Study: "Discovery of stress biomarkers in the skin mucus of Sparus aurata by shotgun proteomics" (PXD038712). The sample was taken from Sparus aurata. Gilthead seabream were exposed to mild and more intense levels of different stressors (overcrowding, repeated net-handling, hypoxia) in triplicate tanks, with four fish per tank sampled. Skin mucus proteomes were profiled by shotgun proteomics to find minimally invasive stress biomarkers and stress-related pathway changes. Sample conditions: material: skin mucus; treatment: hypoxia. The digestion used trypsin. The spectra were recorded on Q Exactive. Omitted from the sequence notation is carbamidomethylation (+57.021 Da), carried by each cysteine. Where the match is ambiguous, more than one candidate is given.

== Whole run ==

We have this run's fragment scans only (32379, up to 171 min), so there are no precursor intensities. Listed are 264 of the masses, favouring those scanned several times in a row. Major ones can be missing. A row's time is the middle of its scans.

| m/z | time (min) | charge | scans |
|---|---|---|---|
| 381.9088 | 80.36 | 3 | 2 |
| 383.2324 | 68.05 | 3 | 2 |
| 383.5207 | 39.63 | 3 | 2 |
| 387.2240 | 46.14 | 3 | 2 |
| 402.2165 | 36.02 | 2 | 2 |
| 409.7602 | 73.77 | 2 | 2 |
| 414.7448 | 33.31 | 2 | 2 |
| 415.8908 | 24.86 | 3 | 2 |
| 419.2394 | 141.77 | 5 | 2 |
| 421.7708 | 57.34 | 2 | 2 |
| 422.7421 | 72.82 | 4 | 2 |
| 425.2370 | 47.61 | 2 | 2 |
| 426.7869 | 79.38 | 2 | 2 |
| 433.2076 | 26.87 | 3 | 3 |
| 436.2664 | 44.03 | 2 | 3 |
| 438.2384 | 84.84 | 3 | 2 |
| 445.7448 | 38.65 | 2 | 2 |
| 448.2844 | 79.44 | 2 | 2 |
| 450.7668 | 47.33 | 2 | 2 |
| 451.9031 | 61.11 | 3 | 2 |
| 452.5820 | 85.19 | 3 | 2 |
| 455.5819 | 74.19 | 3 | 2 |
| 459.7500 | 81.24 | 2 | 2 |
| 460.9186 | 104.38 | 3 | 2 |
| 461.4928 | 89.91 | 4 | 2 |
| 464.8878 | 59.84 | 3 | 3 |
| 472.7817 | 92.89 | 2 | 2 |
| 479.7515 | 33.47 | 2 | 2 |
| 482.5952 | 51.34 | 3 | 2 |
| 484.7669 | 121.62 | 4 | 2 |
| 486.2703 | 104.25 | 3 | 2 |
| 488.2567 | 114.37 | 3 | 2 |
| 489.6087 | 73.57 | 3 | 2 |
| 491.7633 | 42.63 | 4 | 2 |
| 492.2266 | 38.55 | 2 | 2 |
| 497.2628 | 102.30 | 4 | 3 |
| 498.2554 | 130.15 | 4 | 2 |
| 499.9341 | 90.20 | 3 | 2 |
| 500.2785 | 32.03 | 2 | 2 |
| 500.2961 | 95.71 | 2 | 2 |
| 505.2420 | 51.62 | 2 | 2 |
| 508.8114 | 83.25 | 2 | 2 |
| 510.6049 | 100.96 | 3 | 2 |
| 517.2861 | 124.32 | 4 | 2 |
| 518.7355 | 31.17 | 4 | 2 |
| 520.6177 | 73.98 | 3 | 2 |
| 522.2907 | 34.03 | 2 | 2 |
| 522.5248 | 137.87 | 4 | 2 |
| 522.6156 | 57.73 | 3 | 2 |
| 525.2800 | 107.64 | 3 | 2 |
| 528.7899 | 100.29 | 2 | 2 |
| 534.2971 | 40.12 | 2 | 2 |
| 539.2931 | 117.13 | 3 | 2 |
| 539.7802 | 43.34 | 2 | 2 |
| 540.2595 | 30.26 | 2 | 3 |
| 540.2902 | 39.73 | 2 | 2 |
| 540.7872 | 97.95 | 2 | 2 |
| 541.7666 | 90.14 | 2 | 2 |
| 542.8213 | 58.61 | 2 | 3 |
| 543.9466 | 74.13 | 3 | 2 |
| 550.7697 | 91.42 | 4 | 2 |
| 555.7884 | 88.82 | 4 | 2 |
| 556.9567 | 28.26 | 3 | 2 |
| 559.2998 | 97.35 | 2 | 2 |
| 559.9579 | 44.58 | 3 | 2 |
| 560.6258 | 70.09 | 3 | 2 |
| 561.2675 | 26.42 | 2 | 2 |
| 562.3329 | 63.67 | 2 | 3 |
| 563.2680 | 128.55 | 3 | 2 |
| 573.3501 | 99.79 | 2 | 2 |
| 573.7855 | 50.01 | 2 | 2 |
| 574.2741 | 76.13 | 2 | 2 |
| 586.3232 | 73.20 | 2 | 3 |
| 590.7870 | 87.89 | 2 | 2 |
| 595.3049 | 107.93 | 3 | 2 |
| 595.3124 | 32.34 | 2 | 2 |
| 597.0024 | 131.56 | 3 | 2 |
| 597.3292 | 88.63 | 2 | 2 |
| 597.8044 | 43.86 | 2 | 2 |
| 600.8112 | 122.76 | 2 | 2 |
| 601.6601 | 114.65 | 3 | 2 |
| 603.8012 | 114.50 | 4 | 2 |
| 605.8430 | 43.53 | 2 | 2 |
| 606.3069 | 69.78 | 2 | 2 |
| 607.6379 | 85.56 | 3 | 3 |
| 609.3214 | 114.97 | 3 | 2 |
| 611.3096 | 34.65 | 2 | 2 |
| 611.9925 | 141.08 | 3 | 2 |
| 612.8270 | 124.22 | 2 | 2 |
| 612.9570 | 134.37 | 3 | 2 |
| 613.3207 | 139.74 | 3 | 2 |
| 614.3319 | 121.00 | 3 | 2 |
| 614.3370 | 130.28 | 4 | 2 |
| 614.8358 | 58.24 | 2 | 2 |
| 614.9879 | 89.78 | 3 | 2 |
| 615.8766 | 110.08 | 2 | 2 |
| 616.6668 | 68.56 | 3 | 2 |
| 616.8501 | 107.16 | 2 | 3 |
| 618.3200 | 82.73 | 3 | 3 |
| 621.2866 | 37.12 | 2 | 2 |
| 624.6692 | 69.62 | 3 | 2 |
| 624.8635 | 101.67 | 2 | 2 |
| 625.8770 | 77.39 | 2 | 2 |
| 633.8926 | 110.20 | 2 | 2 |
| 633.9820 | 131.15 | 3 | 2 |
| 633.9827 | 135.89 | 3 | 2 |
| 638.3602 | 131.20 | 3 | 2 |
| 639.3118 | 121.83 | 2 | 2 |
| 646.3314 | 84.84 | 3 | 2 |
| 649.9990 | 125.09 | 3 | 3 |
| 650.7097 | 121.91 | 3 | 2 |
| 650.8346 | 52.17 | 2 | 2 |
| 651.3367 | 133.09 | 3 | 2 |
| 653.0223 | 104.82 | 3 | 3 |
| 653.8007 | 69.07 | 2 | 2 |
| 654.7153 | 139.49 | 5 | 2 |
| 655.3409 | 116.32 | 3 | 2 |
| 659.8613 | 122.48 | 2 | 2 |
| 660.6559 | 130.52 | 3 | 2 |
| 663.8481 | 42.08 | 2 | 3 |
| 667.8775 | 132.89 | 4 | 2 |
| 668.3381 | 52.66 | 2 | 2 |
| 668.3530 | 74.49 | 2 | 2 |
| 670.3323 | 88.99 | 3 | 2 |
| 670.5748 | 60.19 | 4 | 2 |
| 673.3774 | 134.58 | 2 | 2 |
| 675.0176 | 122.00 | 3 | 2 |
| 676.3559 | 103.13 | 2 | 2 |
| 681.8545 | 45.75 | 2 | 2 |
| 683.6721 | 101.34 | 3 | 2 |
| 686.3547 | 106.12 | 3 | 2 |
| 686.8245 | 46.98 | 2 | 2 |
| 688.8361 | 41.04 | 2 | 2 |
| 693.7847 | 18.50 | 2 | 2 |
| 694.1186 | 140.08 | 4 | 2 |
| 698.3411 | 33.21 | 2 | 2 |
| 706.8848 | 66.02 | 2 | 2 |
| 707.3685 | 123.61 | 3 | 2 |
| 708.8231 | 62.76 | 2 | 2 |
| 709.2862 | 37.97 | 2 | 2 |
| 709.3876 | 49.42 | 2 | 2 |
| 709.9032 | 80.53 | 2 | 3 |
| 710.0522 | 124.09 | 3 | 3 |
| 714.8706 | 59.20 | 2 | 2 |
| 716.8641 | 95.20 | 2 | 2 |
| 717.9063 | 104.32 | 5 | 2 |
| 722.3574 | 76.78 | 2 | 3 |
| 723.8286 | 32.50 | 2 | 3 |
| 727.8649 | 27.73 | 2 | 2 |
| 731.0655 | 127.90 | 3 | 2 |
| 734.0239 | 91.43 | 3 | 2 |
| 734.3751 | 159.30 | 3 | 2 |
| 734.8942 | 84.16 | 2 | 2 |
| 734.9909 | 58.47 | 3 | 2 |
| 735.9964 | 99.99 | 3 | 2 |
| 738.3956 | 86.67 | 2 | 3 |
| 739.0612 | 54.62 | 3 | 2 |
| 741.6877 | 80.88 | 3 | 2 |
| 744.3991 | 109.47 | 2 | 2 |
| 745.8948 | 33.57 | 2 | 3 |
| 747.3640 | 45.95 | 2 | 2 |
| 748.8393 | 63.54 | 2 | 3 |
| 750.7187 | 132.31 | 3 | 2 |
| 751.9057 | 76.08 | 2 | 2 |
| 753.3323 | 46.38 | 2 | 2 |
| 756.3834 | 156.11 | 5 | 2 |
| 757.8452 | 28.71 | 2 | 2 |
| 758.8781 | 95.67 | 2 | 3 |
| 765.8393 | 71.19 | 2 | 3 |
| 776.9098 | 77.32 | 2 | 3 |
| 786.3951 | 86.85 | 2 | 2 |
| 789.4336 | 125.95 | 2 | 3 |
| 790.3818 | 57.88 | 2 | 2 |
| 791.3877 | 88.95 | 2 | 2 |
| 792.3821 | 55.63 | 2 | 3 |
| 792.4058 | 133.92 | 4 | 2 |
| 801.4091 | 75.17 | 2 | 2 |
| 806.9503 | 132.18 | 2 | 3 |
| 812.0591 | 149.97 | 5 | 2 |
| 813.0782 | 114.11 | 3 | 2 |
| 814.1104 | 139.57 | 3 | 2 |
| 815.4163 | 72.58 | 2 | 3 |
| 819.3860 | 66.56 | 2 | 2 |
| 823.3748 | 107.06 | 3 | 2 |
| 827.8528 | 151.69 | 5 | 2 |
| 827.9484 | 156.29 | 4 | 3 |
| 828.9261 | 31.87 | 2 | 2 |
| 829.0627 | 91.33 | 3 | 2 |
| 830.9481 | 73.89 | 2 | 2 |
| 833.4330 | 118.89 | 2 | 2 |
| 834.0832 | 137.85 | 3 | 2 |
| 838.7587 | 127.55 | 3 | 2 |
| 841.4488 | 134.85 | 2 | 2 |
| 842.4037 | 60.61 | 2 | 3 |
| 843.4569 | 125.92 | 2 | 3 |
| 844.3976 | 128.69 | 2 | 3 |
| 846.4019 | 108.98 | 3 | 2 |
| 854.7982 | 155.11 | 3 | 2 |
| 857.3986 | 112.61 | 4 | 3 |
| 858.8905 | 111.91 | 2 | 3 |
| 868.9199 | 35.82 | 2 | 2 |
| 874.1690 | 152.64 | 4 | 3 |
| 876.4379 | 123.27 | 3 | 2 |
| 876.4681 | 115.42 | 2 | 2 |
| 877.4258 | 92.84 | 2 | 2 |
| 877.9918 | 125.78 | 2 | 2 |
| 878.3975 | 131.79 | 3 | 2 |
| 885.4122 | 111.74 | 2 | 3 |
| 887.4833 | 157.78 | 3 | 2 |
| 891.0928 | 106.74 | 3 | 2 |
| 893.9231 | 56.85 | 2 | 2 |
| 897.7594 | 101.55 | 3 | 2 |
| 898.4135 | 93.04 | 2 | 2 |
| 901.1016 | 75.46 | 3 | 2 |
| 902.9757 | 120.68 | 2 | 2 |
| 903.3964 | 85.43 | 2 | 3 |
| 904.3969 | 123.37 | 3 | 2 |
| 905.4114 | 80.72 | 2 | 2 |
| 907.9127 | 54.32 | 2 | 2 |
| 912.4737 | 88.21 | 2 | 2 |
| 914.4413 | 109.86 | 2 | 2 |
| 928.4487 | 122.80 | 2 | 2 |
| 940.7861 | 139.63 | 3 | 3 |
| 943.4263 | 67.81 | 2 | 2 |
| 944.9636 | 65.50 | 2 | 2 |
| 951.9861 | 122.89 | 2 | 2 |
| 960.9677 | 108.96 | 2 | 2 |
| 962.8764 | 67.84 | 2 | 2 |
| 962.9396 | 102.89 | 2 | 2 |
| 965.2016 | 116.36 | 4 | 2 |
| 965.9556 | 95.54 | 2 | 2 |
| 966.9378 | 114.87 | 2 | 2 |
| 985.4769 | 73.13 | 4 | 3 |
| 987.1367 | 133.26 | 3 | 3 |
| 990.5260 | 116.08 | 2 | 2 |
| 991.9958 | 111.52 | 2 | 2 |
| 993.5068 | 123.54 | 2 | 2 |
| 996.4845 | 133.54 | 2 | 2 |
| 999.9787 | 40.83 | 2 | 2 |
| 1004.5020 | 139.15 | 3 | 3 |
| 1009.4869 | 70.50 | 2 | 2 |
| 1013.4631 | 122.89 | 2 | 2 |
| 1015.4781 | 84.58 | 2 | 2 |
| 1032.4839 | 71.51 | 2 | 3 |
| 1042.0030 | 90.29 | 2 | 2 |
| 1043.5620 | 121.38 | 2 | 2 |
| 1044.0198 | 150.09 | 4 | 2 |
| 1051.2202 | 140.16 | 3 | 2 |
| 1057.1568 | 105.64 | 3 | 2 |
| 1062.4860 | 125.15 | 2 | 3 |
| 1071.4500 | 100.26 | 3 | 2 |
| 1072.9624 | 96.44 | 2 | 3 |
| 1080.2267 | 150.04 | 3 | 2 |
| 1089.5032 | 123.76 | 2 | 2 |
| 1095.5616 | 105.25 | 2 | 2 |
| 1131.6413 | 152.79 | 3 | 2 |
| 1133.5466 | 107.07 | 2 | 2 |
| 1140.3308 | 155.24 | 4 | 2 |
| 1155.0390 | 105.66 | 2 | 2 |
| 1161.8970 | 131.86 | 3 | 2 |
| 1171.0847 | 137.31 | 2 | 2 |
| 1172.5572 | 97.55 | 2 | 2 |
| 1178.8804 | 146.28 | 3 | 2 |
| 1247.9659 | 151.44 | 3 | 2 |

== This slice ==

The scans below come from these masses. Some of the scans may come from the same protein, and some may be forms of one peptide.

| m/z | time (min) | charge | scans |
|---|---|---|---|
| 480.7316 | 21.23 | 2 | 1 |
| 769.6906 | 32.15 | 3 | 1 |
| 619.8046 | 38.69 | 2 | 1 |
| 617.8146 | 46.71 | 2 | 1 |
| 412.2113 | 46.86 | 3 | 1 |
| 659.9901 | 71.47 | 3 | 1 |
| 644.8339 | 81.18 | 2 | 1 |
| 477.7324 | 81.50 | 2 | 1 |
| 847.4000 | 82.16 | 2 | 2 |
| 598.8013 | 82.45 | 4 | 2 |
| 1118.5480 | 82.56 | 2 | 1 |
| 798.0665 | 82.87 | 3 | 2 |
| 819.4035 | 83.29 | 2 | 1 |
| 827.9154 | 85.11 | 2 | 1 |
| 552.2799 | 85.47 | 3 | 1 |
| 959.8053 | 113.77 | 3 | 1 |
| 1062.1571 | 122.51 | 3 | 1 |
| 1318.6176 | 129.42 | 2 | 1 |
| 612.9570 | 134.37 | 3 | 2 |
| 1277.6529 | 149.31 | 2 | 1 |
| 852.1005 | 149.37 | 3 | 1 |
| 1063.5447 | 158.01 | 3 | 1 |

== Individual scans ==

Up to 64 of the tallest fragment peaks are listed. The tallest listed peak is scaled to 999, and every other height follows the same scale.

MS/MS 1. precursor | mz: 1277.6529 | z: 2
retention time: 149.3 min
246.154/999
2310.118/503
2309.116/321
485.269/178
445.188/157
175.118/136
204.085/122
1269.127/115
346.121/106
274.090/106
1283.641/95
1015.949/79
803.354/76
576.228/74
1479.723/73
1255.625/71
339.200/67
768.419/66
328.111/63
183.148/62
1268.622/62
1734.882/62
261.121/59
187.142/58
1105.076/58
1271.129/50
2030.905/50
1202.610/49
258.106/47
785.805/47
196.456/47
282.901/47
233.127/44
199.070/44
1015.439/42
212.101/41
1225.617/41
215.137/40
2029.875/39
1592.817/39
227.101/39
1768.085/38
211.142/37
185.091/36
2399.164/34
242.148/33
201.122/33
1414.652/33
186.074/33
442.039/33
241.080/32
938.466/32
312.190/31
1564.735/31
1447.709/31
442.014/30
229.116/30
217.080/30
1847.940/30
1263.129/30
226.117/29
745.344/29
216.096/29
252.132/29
Fragment ions:
175.118,y1
187.142,internal TL-28
199.070,b2-18
201.122,internal EV-28
215.137,internal TL
217.080,b2
229.116,internal EV
242.148,internal ALG
246.154,y2
328.111,b3-18
346.121,b3
445.188,b4
576.228,b5
803.354,b7
938.466,y8
1105.076,y20^2
1268.622,p-18^2
1269.127,p-17^2
1283.641,y11
1479.723,y13-17
1592.817,y14-17
1734.882,y16-17
2309.116,b21
2310.118,b21 M+1
Candidate sequences:
* [Acetyl]-SSEVMNIAALGRPFTLGMLYDAR | 90%
From: B30.2/SPRY domain-containing protein (LOC115570778, A0A671Y0X7)

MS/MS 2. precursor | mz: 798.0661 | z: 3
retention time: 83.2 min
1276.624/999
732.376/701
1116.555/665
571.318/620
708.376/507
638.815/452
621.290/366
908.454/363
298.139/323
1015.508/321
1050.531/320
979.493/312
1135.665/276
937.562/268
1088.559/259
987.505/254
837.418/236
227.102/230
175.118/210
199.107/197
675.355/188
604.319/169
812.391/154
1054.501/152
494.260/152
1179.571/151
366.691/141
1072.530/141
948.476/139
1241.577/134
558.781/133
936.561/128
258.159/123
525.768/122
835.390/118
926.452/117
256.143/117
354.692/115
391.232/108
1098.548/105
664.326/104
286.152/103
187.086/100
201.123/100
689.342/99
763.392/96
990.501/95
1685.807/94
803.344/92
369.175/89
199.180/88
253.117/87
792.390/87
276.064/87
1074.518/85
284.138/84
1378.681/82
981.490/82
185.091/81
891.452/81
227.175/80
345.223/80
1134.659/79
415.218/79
Fragment ions:
175.118,y1
199.107,internal TP
227.102,internal PE
256.143,internal PW-28
284.138,internal PW
298.139,internal PEA
345.223,y3
354.692,y6^2
366.691,b7^2
369.175,internal PEAA
415.218,b8^2
525.768,y10^2
558.781,b10^2
571.318,y5
604.319,b5
638.815,y12^2
675.355,b6
689.342,y13^2
708.376,y6
732.376,b7
792.390,p-17^3
837.418,y7
908.454,y8
979.493,y9
1015.508,b9
1050.531,y10
1088.559,a10
1098.548,b10-18
1116.555,b10
1179.571,y11
1276.624,y12
Candidate sequences:
* RGYVQAGPWTPEAAAEHPEAVR | 99%
From: Betaine-homocysteine methyltransferase (LOC115592654, A0A671VFF0)

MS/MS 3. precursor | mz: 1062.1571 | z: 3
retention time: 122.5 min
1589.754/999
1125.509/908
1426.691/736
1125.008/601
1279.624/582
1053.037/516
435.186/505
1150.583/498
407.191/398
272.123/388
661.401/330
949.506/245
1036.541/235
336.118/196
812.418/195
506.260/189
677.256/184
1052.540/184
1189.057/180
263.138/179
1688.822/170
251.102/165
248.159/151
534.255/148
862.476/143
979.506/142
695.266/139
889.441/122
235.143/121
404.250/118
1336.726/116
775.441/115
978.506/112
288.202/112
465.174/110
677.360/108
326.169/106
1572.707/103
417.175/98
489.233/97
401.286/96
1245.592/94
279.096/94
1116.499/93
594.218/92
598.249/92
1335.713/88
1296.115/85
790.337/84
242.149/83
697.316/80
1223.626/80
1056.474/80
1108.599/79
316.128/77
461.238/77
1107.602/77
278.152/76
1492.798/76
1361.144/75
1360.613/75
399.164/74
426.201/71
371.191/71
Fragment ions:
248.159,y2
251.102,a2
279.096,b2
404.250,y4
465.174,b3
594.218,b4
677.256,b5-18
677.360,y6
695.266,b5
790.337,b6-18
889.441,y8
1056.474,p-17^3
1116.499,y21-17^2
1125.008,y21^2
1125.509,y21^2 M+1
1189.057,y22^2
1245.592,y23^2
1296.115,y24^2
Candidate sequences:
* DYWETLKPASGRPMCPSMSTPDSWGVTK | 90%
From: Betaine-homocysteine methyltransferase (LOC115592654, A0A671VFF0)

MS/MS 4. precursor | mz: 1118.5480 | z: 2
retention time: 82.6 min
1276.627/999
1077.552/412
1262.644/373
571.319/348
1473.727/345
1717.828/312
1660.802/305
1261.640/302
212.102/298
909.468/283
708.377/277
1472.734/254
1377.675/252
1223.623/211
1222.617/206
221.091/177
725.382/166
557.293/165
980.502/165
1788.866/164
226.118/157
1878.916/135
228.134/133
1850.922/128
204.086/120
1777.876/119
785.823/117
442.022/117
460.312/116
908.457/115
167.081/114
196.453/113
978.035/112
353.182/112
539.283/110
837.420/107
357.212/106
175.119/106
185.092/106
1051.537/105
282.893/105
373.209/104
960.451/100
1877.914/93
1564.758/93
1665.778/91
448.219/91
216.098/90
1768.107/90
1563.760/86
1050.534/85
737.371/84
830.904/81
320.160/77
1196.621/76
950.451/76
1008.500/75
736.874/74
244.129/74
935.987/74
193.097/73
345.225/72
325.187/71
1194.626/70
Compared with scan 2, the neutral mass is about 156.10 Da lighter. Shared peaks include scan 2's y1, y3, y5, y6, y7, y8, y10 and y12. Shifted by that mass: that scan's b5 to 448.219 (b4 here), b10 to 960.451 (b9 here).
Fragment ions:
175.119,y1
193.097,a2
221.091,b2
226.118,internal AGP
320.160,b3
345.225,y3
448.219,b4
571.319,y5
708.377,y6
830.904,y15^2
837.420,y7
908.457,y8
950.451,y18-17^2
960.451,b9
1008.500,y19^2
1050.534,y10
1051.537,y10 M+1
1276.627,y12
1377.675,y13
1563.760,y14
1564.758,y14 M+1
1660.802,y15
1665.778,b16
1717.828,y16
1788.866,y17
Candidate sequences:
* GYVQAGPWTPEAAAEHPEAVR | 99%
From: Betaine-homocysteine methyltransferase (LOC115592654, A0A671VFF0)
Probable second peptide in the scan: VGSVIFGNREYPNSAANTPNPSPAPSPAPSPEK, 3+, precursor 1117.22. Ions: b3 244.129, y3 373.209, y5 557.293, y7 725.382, y9 909.468, y10 980.502, y11 1077.552, b11 1222.617, y13 1261.640, y15 1472.734, b18 1877.914

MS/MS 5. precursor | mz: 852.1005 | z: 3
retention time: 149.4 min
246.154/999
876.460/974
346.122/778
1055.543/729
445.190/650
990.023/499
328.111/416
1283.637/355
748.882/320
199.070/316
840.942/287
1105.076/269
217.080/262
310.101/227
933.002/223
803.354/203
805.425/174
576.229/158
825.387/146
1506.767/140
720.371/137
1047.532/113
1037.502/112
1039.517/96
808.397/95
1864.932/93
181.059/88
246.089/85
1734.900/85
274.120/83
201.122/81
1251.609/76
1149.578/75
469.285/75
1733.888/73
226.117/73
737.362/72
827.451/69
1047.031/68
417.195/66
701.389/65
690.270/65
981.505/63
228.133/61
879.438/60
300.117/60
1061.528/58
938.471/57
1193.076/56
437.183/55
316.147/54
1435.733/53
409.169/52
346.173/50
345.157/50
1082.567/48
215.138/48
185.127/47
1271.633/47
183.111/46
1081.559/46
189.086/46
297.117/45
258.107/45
The same neutral mass as scan 1, at another charge and at about the same time. Recurring here: that scan's b3, b4, b5, b7, y2, y8, y11 and y20^2.
Fragment ions:
185.127,internal IA
189.086,a2
199.070,b2-18
215.138,internal TL
217.080,b2
228.133,internal NI
246.089,internal MN
246.154,y2
316.147,internal SEV
328.111,b3-18
345.157,internal VMN
346.122,b3
346.173,internal PFT
417.195,a4
445.190,b4
576.229,b5
690.270,b6
720.371,y12^2
748.882,y13^2
803.354,b7
805.425,y14^2
825.387,y7
840.942,y15^2
876.460,y16^2
933.002,y17^2
938.471,y8
981.505,y18-17^2
990.023,y18^2
1039.517,y9
1047.031,y19-17^2
1047.532,y19-17^2 M+1
1055.543,y19^2
1105.076,y20^2
1271.633,b12
1283.637,y11
1733.888,y16-18
1734.900,y16-17
Candidate sequences:
* [Acetyl]-SSEVMNIAALGRPFTLGMLYDAR | 99%
From: B30.2/SPRY domain-containing protein (LOC115570778, A0A671Y0X7)

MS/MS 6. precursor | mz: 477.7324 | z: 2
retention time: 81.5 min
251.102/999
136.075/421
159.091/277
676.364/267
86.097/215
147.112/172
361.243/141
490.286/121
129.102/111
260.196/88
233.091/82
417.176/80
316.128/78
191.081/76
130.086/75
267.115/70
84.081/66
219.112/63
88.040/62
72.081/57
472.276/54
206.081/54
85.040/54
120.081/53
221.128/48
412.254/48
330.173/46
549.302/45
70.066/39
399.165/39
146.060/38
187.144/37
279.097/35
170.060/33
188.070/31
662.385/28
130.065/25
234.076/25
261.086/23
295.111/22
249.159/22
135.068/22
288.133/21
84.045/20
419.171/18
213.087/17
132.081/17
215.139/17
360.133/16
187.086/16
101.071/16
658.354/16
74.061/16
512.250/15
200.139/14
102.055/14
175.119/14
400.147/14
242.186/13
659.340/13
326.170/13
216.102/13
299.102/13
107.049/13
Fragment ions:
74.061,imm T
84.045,imm E-18
84.081,imm K-17
86.097,imm L/I
88.040,a1
102.055,imm E
129.102,y1-18
130.086,y1-17
136.075,imm Y
147.112,y1
159.091,imm W
187.144,internal TL-28
215.139,internal TL
242.186,y2-18
251.102,a2
260.196,y2
261.086,b2-18
279.097,b2
288.133,internal WE-28
316.128,internal WE
330.173,y5-17^2
361.243,y3
399.165,internal WET-18
417.176,internal WET
472.276,y4-18
490.286,y4
658.354,y5-18
659.340,y5-17
676.364,y5
Candidate sequences:
* DYWETLK | 99%
From: Betaine-homocysteine methyltransferase (LOC115592654, A0A671VFF0)

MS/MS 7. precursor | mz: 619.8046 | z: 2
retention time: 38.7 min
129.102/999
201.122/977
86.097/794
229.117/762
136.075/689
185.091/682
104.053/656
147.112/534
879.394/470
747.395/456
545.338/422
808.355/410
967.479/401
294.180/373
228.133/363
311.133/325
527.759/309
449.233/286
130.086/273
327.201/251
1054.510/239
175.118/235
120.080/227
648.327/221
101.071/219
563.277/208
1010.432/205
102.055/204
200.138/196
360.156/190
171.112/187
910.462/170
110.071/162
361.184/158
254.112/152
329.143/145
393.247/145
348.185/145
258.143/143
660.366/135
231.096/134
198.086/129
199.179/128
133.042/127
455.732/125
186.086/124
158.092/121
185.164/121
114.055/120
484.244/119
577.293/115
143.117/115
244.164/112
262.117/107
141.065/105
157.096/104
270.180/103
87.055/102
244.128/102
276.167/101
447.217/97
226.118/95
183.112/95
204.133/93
Fragment ions:
86.097,imm L/I
102.055,imm E
114.055,b1
129.102,y1-18
130.086,y1-17
136.075,imm Y
147.112,y1
157.096,a2
185.091,b2
201.122,internal DL-28
229.117,internal DL
244.128,a3
254.112,b3-18
258.143,y2-18
311.133,b4-18
329.143,b4
447.217,y7-17^2
455.732,y7^2
484.244,y8^2
527.759,y9^2
545.338,y4
563.277,y10^2
660.366,y5
747.395,y6
910.462,y7
967.479,y8
1054.510,y9
Candidate sequences:
* [Acetyl]-AASGYSDLREK | 99%
From: RNA demethylase ALKBH5 (ALKBH5, A0A671TU17)

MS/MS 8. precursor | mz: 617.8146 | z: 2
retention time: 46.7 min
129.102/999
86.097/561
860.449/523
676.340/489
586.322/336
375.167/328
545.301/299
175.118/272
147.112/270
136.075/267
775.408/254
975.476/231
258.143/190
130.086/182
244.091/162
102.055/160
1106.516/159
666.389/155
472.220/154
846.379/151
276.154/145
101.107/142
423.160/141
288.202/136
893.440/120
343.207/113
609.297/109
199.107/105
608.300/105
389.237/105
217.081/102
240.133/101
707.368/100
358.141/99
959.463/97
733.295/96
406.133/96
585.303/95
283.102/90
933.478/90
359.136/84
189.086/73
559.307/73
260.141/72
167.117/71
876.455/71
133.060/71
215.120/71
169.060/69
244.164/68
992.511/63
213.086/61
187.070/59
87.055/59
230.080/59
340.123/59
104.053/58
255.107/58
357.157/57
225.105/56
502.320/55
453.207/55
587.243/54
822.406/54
Fragment ions:
86.097,imm L/I
101.107,a1
102.055,imm E
104.053,imm M
129.102,y1-18
130.086,y1-17
147.112,y1
258.143,y2-18
260.141,b2
276.154,y2
357.157,b3-18
358.141,b3-17
359.136,internal PTC
375.167,b3
389.237,y3
472.220,b4
502.320,y4
585.303,internal PTCII
609.297,p-17^2
733.295,b6
846.379,b7
860.449,y7
959.463,b8
975.476,y8
1106.516,y9
Candidate sequences:
* KMDPTCIIEK | 99%
From: Serine protease (A0A671UFL1)

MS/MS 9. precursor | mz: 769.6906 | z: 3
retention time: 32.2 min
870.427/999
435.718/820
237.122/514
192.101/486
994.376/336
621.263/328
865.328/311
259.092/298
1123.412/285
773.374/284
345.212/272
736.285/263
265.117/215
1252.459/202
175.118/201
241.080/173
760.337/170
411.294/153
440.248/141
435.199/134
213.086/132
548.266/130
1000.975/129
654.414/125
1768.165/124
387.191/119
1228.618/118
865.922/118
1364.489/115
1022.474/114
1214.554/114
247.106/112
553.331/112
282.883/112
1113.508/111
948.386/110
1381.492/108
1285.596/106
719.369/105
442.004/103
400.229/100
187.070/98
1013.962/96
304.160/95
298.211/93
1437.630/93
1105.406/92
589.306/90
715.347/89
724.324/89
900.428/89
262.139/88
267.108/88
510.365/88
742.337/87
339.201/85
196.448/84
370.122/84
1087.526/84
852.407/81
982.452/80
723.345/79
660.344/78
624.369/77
Fragment ions:
237.122,a2
247.106,b2-18
262.139,y2
265.117,b2
387.191,y7^2
435.718,y8^2
548.266,y5
773.374,y7
870.427,y8
982.452,y9-17
1013.962,b20-18^2
1113.508,y11
1214.554,y12
1285.596,y13
Candidate sequences:
* YTSSFAAHRATGGEPPQSAQDK picked at isotope +1 | 90%
From: Branchpoint-bridging protein (SF1, A0A671VE23)

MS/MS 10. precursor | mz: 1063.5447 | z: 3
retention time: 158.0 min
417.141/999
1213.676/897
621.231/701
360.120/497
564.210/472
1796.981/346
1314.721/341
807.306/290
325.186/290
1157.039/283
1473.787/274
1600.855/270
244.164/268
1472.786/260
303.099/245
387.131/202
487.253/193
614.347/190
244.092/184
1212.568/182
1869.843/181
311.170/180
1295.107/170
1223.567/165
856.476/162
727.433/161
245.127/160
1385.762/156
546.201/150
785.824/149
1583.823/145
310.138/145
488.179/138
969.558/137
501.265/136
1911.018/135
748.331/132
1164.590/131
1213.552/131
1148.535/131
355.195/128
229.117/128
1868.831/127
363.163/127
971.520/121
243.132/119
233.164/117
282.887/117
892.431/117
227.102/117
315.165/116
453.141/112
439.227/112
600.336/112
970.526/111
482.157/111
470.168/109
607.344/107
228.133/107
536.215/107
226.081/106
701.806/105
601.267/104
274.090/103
Fragment ions:
226.081,internal EGG-18
228.133,internal LN
243.132,internal IE
244.092,internal EGG
244.164,y2
245.127,internal PF
303.099,b2
311.170,internal NPV
315.165,internal SLN
325.186,internal LNP
355.195,y3-17
360.120,b3
417.141,b4
439.227,internal NPVQ
487.253,internal PFIE
501.265,y4
536.215,a5
546.201,b5-18
564.210,b5
600.336,internal PFIEI
607.344,y10^2
614.347,y5
621.231,b6
727.433,y6
807.306,b7
856.476,y7
969.558,y8
1213.676,y10
1314.721,y11
1385.762,y12
1472.786,y13
1473.787,y13 M+1
1583.823,y14-17
1600.855,y14
1796.981,y16
1911.018,y17
Candidate sequences:
* [Acetyl]-MEGGFGWSLASLNPVQSATPFIEIIEQPK | 90%
From: V-rel avian reticuloendotheliosis viral oncogene homolog A (rela, A0A671TMQ7)

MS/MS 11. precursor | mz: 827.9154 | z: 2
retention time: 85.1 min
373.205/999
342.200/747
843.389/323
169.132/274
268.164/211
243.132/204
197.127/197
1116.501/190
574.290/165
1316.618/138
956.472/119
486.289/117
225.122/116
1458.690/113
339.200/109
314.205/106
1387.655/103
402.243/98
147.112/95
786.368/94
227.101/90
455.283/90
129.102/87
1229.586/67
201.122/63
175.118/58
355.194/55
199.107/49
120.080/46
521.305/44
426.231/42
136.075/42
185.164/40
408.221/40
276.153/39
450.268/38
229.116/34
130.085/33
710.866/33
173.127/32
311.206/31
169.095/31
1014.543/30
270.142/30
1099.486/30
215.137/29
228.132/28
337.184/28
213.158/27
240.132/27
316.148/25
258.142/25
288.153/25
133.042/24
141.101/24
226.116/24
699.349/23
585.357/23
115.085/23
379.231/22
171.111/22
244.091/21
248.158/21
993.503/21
Fragment ions:
133.042,imm C(cam)
169.132,a2
175.118,y1
197.127,b2
268.164,b3
311.206,a4
339.200,b4
402.243,y3
408.221,b5-18
426.231,b5
521.305,b6-18
574.290,y5
699.349,b7
786.368,y7
843.389,y8
956.472,y9
1099.486,y10-17
1116.501,y10
1229.586,y11
1316.618,y12
1387.655,y13
1458.690,y14
Candidate sequences:
* PVAASLCIGPDGDLNR | 99%
From: Betaine-homocysteine methyltransferase (LOC115592654, A0A671VFF0)

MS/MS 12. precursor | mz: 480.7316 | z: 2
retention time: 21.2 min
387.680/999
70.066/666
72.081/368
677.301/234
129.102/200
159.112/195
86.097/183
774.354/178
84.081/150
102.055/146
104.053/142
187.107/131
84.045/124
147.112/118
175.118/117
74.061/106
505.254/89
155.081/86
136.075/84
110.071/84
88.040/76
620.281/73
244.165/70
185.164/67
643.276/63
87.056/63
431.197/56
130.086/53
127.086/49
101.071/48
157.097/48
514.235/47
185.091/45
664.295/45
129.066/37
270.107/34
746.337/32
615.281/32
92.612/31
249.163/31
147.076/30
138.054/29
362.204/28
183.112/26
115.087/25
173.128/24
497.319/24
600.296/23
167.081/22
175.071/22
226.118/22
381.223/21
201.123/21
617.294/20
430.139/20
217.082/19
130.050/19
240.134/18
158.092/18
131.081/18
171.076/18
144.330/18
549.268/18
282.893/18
Fragment ions:
70.066,imm P
72.081,imm V
88.040,imm D
127.086,internal PG-28
155.081,internal PG
157.097,internal SP-28
158.092,y1-17
159.112,a2
167.081,internal SP-18
175.118,y1
185.091,internal SP
187.107,b2
270.107,internal PGD
387.680,y7^2
430.139,internal PGDC
431.197,y8^2
505.254,y4
620.281,y5
677.301,y6
774.354,y7
Candidate sequences:
* VSPGDCAVR | 99%
From: Betaine-homocysteine methyltransferase (LOC115592654, A0A671VFF0)

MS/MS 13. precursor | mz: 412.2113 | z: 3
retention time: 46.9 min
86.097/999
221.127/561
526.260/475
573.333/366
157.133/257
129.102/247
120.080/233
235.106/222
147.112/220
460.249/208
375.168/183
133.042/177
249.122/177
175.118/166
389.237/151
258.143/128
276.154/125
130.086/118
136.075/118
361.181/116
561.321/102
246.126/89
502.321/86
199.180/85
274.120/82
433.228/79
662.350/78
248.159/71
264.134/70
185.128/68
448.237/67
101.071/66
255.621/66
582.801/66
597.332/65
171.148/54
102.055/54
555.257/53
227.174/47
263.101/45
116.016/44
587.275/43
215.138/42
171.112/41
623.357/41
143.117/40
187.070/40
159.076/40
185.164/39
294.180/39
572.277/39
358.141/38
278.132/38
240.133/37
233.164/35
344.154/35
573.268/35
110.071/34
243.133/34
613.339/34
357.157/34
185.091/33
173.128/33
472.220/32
The same neutral mass as scan 8, in a different charge state and at about the same time. The peaks in common include that scan's b3, b4, y1, y2, y3 and y4.
Fragment ions:
86.097,imm L/I
102.055,imm E
129.102,y1-18
130.086,y1-17
133.042,imm C(cam)
147.112,y1
258.143,y2-18
276.154,y2
278.132,b5-18^2
357.157,b3-18
358.141,b3-17
375.168,b3
389.237,y3
472.220,b4
502.321,y4
555.257,b5-18
573.268,b5
662.350,y5
Candidate sequences:
* KMDPTCIIEK | 99%
From: Serine protease (A0A671UFL1)

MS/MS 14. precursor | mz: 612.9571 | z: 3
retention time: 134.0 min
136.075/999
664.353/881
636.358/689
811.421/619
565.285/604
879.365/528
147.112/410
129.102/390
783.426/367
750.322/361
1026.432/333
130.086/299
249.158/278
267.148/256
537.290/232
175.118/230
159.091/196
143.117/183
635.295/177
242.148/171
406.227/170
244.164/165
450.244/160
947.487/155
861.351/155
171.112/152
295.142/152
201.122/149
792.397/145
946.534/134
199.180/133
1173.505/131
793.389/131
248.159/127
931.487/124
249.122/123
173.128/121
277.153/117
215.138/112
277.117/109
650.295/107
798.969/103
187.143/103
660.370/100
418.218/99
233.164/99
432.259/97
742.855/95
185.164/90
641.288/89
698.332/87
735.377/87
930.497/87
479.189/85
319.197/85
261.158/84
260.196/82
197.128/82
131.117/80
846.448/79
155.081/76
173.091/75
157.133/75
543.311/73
Fragment ions:
129.102,y1-18
130.086,y1-17
147.112,y1
248.159,y2
319.197,y3
406.227,y4
418.218,b4
537.290,a5
565.285,b5
635.295,y6
636.358,a6
650.295,b11-17^2
664.353,b6
750.322,y7
783.426,a7
811.421,b7
861.351,y8-18
879.365,y8
1026.432,y9
1173.505,y10
Candidate sequences:
* RGFGFVFFEDNDSATK | 99%
From: RRM domain-containing protein (A0A671Y6Y4)

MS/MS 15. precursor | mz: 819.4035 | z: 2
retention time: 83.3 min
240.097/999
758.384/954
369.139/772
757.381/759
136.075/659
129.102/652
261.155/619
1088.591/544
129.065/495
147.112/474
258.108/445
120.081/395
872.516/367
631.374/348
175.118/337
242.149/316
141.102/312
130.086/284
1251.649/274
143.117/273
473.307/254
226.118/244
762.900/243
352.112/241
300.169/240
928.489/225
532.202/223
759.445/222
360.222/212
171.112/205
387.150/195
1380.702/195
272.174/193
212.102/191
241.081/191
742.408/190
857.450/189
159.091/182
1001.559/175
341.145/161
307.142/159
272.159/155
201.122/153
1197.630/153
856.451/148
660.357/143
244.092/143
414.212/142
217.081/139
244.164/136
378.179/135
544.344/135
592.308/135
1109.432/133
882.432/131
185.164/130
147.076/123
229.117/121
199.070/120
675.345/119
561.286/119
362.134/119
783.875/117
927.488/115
Fragment ions:
129.102,y1-18
130.086,y1-17
136.075,imm Y
147.112,y1
199.070,internal SE-18
217.081,internal SE
240.097,b2-18
241.081,b2-17
242.149,internal IQ
258.108,b2
261.155,y2
272.159,internal SAL
360.222,y3
369.139,b3-18
387.150,b3
473.307,y4
532.202,b4-18
544.344,y5
631.374,y6
742.408,y7-17
872.516,y8
1001.559,y9
1088.591,y10
1251.649,y11
1380.702,y12
Candidate sequences:
* EQEYSEIQSALVNK | 99%
From: Iron-sulfur cluster co-chaperone protein HscB (hscb, A0A671XMN5)

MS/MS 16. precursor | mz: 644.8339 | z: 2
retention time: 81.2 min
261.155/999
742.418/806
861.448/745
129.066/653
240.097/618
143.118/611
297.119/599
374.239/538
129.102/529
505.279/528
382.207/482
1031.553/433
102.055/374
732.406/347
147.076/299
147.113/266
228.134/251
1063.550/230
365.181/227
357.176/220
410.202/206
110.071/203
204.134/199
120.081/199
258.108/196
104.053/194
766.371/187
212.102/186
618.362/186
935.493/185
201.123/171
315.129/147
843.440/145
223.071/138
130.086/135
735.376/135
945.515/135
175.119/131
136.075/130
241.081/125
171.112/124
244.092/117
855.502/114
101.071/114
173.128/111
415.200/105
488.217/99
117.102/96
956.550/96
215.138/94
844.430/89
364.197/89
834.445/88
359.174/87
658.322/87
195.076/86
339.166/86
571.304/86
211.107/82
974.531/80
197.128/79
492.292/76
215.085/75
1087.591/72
Fragment ions:
101.071,imm Q
102.055,a1
104.053,imm M
129.102,y1-18
130.086,y1-17
143.118,internal GI-28
147.113,y1
171.112,internal GI
204.134,y2
228.134,internal NI
240.097,b2-18
241.081,b2-17
244.092,internal EN
258.108,b2
261.155,y3
297.119,b3-18
315.129,b3
339.166,internal IEN-18
357.176,internal IEN
359.174,internal NIM
374.239,y4
410.202,b4-18
488.217,internal ENIM
505.279,y5
571.304,y11-18^2
618.362,y6
732.406,y7
766.371,b7-18
843.440,y8-18
861.448,y8
974.531,y9
1031.553,y10
Candidate sequences:
* EQGIENIMIGGK | 99%
From: Serine protease (A0A671UFL1)
Probable second peptide in the scan: VTMTLPVVNSAR, 2+, precursor 644.36. Ions: y1 175.119, b2 201.123, b7 742.418, y8 855.502, y9 956.550, y10 1087.591

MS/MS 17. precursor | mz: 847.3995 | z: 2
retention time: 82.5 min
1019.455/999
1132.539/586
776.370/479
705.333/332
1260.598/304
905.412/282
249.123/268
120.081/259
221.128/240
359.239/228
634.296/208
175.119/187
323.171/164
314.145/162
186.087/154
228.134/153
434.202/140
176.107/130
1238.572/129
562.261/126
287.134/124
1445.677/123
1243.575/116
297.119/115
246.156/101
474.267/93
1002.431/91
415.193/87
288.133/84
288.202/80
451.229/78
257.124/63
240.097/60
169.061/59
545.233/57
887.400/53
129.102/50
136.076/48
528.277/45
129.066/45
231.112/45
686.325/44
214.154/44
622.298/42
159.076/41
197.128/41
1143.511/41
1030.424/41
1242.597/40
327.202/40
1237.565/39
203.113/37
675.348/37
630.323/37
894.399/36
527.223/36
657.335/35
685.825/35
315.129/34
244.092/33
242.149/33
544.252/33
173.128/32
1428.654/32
Fragment ions:
120.081,imm F
159.076,internal TG
175.119,y1
186.087,internal GQ
214.154,internal QI-28
221.128,a2
228.134,internal IN
231.112,b2-18
242.149,internal QI
244.092,internal NE
246.156,y2
249.123,b2
257.124,internal QQ
287.134,internal TGQ
288.133,b3-18
297.119,internal NEA-18
314.145,internal GQQ
315.129,internal NEA
359.239,y3
415.193,internal TGQQ
434.202,b4
474.267,y4
544.252,b5-18
545.233,b5-17
562.261,b5
634.296,y5
657.335,b6-18
675.348,b6
685.825,y12-18^2
686.325,y12-18^2 M+1
705.333,y6
776.370,y7
887.400,y8-18
905.412,y8
1002.431,y9-17
1019.455,y9
1132.539,y10
1242.597,y11-18
1243.575,y11-17
1260.598,y11
1428.654,y13-17
1445.677,y13
Candidate sequences:
* FTGQQINEAACDLAR | 99%
From: Betaine-homocysteine methyltransferase (LOC115592654, A0A671VFF0)

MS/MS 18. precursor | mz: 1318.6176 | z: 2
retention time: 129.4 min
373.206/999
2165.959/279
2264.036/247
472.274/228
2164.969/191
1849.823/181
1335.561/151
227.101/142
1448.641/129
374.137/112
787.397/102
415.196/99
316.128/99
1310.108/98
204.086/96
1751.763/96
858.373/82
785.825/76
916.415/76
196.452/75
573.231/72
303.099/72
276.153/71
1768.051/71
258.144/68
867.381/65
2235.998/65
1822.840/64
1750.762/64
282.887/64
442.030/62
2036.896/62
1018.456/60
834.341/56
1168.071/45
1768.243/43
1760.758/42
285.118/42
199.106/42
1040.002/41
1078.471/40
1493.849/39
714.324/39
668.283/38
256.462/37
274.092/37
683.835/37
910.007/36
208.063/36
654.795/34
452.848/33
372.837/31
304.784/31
Fragment ions:
199.106,internal PE-28
227.101,internal PE
258.144,y2-18
276.153,y2
303.099,b2
316.128,internal WE
373.206,y3
374.137,b3
415.196,internal VWE
472.274,y4
573.231,b5
668.283,b11^2
787.397,y6
834.341,b7
916.415,b16-18^2
1018.456,b17^2
1310.108,p-17^2
1335.561,b11
1448.641,b12
1750.762,b15
1751.763,b15 M+1
1849.823,b16
2164.969,b18
2165.959,b18 M+1
2264.036,b19
Candidate sequences:
* [Acetyl]-MEAQANFSREEINSTVWEVPEK | 99%
From: mitogen-activated protein kinase (mapk13, A0A671W2E9)

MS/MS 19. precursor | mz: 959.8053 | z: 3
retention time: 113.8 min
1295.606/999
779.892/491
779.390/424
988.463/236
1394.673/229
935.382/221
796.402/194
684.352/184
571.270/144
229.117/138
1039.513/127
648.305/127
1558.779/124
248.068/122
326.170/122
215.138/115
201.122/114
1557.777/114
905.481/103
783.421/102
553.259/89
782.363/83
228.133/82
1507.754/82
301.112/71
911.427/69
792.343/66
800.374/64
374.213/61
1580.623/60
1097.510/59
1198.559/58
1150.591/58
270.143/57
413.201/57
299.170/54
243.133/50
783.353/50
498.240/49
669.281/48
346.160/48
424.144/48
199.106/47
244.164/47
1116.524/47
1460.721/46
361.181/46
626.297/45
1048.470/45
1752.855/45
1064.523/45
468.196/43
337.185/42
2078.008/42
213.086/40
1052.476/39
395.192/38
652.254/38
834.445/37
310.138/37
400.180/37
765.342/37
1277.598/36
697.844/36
Fragment ions:
199.106,internal PT
201.122,a2
215.138,internal TI
229.117,b2
299.170,internal GIQ
301.112,internal ENG
326.170,internal PVE
361.181,y3
400.180,b4
413.201,internal PVES
498.240,y4
571.270,internal PVESSA
626.297,y5
648.305,y11^2
669.281,b7-18
697.844,y12^2
782.363,b8-18
783.353,b8-17
796.402,y7
800.374,b8
911.427,y8
1039.513,y19^2
1097.510,y9
1198.559,y10
1277.598,y11-18
1295.606,y11
1394.673,y12
1507.754,y13
1752.855,y16
2078.008,y19
Candidate sequences:
* VENGEGTIPVESSAIVPTWDGIQHGER | 99%
From: Adenosine deaminase RNA specific (adar, A0A671WCS5)

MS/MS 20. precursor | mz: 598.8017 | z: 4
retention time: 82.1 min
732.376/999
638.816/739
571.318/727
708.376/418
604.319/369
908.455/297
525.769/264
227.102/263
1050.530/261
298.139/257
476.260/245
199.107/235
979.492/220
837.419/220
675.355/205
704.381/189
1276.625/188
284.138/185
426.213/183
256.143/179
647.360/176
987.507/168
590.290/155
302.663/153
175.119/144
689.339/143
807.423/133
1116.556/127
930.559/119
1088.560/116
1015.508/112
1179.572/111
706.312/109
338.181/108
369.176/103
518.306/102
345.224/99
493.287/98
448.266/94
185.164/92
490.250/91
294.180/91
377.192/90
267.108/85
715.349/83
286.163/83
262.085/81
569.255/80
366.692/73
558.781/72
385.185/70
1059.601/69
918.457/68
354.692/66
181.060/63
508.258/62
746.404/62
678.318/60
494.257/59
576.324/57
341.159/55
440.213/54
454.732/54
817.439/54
The same neutral mass as scan 2, in a different charge state. The peaks in common include scan 2's y8, y9, y10, y10^2, y11, y12, y12^2 and y13^2.
Fragment ions:
175.119,y1
199.107,internal TP
227.102,internal PE
256.143,internal PW-28
267.108,internal EH
284.138,internal PW
286.163,y5^2
298.139,internal PEA
302.663,b5^2
338.181,b6^2
341.159,internal GPW
345.224,y3
354.692,y6^2
366.692,b7^2
369.176,internal PEAA
377.192,b3
385.185,internal PWT
426.213,y12^3
440.213,internal PEAAA
448.266,a4
454.732,y8^2
476.260,b4
490.250,y9^2
508.258,b9^2
525.769,y10^2
558.781,b10^2
569.255,internal PEAAAE
571.318,y5
576.324,a5
590.290,y11^2
604.319,b5
638.816,y12^2
647.360,a6
675.355,b6
689.339,y13^2
704.381,a7
708.376,y6
715.349,b7-17
732.376,b7
837.419,y7
908.455,y8
979.492,y9
987.507,a9
1015.508,b9
1050.530,y10
1088.560,a10
1116.556,b10
1179.572,y11
1276.625,y12
Candidate sequences:
* RGYVQAGPWTPEAAAEHPEAVR | 99%
From: Betaine-homocysteine methyltransferase (LOC115592654, A0A671VFF0)

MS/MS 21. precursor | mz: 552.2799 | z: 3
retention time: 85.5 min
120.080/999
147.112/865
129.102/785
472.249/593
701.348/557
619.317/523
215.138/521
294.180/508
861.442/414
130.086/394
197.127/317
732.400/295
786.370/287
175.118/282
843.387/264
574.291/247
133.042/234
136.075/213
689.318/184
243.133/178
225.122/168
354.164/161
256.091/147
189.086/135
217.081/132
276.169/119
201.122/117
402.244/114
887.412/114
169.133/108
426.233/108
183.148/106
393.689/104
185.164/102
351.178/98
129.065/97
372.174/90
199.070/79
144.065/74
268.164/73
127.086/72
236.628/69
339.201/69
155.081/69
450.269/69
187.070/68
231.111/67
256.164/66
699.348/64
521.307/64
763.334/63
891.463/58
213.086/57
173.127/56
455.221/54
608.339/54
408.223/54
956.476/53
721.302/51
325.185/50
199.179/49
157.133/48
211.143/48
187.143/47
The same neutral mass as scan 11, in a different charge state and at about the same time. Recurring here: that scan's b5, b7, y1, y3, y5, y7, y8 and y9.
Fragment ions:
133.042,imm C(cam)
169.133,a2
175.118,y1
197.127,b2
268.164,b3
339.201,b4
393.689,y7^2
402.244,y3
408.223,b5-18
426.233,b5
521.307,b6-18
574.291,y5
689.318,y6
699.348,b7
786.370,y7
843.387,y8
956.476,y9
Candidate sequences:
* PVAASLCIGPDGDLNR | 99%
From: Betaine-homocysteine methyltransferase (LOC115592654, A0A671VFF0)

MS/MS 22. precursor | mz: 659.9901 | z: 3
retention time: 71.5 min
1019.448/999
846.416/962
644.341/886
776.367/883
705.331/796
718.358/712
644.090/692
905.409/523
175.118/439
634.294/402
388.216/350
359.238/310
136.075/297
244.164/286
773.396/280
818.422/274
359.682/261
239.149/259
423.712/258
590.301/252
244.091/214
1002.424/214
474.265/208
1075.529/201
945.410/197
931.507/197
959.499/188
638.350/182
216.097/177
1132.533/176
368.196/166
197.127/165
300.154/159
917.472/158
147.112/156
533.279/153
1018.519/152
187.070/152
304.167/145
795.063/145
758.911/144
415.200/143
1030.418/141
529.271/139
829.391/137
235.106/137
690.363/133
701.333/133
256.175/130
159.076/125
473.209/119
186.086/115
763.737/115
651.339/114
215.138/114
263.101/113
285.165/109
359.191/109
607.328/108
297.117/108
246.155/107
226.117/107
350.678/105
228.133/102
Against scan 17, the neutral mass is about 284.16 Da heavier. The peaks in common include that scan's y3, y4, y5, y6, y7, y8, y9 and y10. Moved by the same mass: that scan's b2 to 533.279 (b4 here), b4 to 718.358 (b6 here), b5 to 846.416 (b7 here), b6 to 959.499 (b8 here).
Fragment ions:
159.076,internal TG
175.118,y1
186.086,internal GQ
216.097,internal NE-28
228.133,internal IN
244.091,internal NE
246.155,y2
285.165,b2
300.154,internal DLA
350.678,b6-18^2
359.238,y3
359.682,b6^2
415.200,b7-17^2
423.712,b7^2
474.265,y4
533.279,b4
590.301,b5
634.294,y5
690.363,a6
701.333,b6-17
705.331,y6
718.358,b6
776.367,y7
818.422,a7
829.391,b7-17
846.416,b7
905.409,y8
931.507,a8
959.499,b8
1002.424,y9-17
1019.448,y9
1132.533,y10
Candidate sequences:
* QRFTGQQINEAACDLAR | 99%
From: Betaine-homocysteine methyltransferase (LOC115592654, A0A671VFF0)

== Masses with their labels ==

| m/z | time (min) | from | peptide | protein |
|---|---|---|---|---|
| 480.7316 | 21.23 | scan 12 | VSPGDCAVR | Betaine-homocysteine methyltransferase (A0A671VFF0) |
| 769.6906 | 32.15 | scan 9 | YTSSFAAHRATGGEPPQSAQDK picked at isotope +1 | SF1 |
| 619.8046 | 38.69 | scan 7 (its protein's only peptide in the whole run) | [Acetyl]-AASGYSDLREK | ALKBH5 (rests on one peptide) |
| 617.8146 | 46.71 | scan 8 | KMDPTCIIEK | Serine protease (A0A671UFL1) |
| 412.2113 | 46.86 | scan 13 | KMDPTCIIEK | Serine protease (A0A671UFL1) |
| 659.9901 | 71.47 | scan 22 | QRFTGQQINEAACDLAR | Betaine-homocysteine methyltransferase (A0A671VFF0) |
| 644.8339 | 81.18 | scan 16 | EQGIENIMIGGK | Serine protease (A0A671UFL1) |
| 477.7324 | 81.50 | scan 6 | DYWETLK | Betaine-homocysteine methyltransferase (A0A671VFF0) |
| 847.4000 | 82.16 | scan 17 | FTGQQINEAACDLAR | Betaine-homocysteine methyltransferase (A0A671VFF0) |
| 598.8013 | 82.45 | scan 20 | RGYVQAGPWTPEAAAEHPEAVR | Betaine-homocysteine methyltransferase (A0A671VFF0) |
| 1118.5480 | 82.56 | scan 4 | GYVQAGPWTPEAAAEHPEAVR | Betaine-homocysteine methyltransferase (A0A671VFF0) |
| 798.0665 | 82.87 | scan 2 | RGYVQAGPWTPEAAAEHPEAVR | Betaine-homocysteine methyltransferase (A0A671VFF0) |
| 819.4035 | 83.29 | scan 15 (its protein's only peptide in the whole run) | EQEYSEIQSALVNK | hscb (rests on one peptide) |
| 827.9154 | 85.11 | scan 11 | PVAASLCIGPDGDLNR | Betaine-homocysteine methyltransferase (A0A671VFF0) |
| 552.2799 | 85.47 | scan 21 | PVAASLCIGPDGDLNR | Betaine-homocysteine methyltransferase (A0A671VFF0) |
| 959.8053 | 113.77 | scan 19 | VENGEGTIPVESSAIVPTWDGIQHGER | adar |
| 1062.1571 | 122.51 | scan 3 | DYWETLKPASGRPMCPSMSTPDSWGVTK | Betaine-homocysteine methyltransferase (A0A671VFF0) |
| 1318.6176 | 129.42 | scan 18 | [Acetyl]-MEAQANFSREEINSTVWEVPEK | mapk13 |
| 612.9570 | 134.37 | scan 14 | RGFGFVFFEDNDSATK | RRM domain-containing protein (A0A671Y6Y4) |
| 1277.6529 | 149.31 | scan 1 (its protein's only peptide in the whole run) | [Acetyl]-SSEVMNIAALGRPFTLGMLYDAR | B30.2/SPRY domain-containing protein (A0A671Y0X7) (rests on one peptide) |
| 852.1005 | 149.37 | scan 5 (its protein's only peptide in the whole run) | [Acetyl]-SSEVMNIAALGRPFTLGMLYDAR | B30.2/SPRY domain-containing protein (A0A671Y0X7) (rests on one peptide) |
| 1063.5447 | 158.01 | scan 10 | [Acetyl]-MEGGFGWSLASLNPVQSATPFIEIIEQPK | rela |

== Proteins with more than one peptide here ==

- Scans 2, 3, 4, 6, 11, 12, 17, 20, 21 and 22: 8 peptides of Betaine-homocysteine methyltransferase (LOC115592654, A0A671VFF0). These scans cover residues 73-94, 127-143, 215-239 and 385-412 of its 440 residues.
- Scans 8, 13 and 16: 2 peptides of Serine protease (A0A671UFL1). These scans cover residues 297-306 and 336-347 of its 431 residues.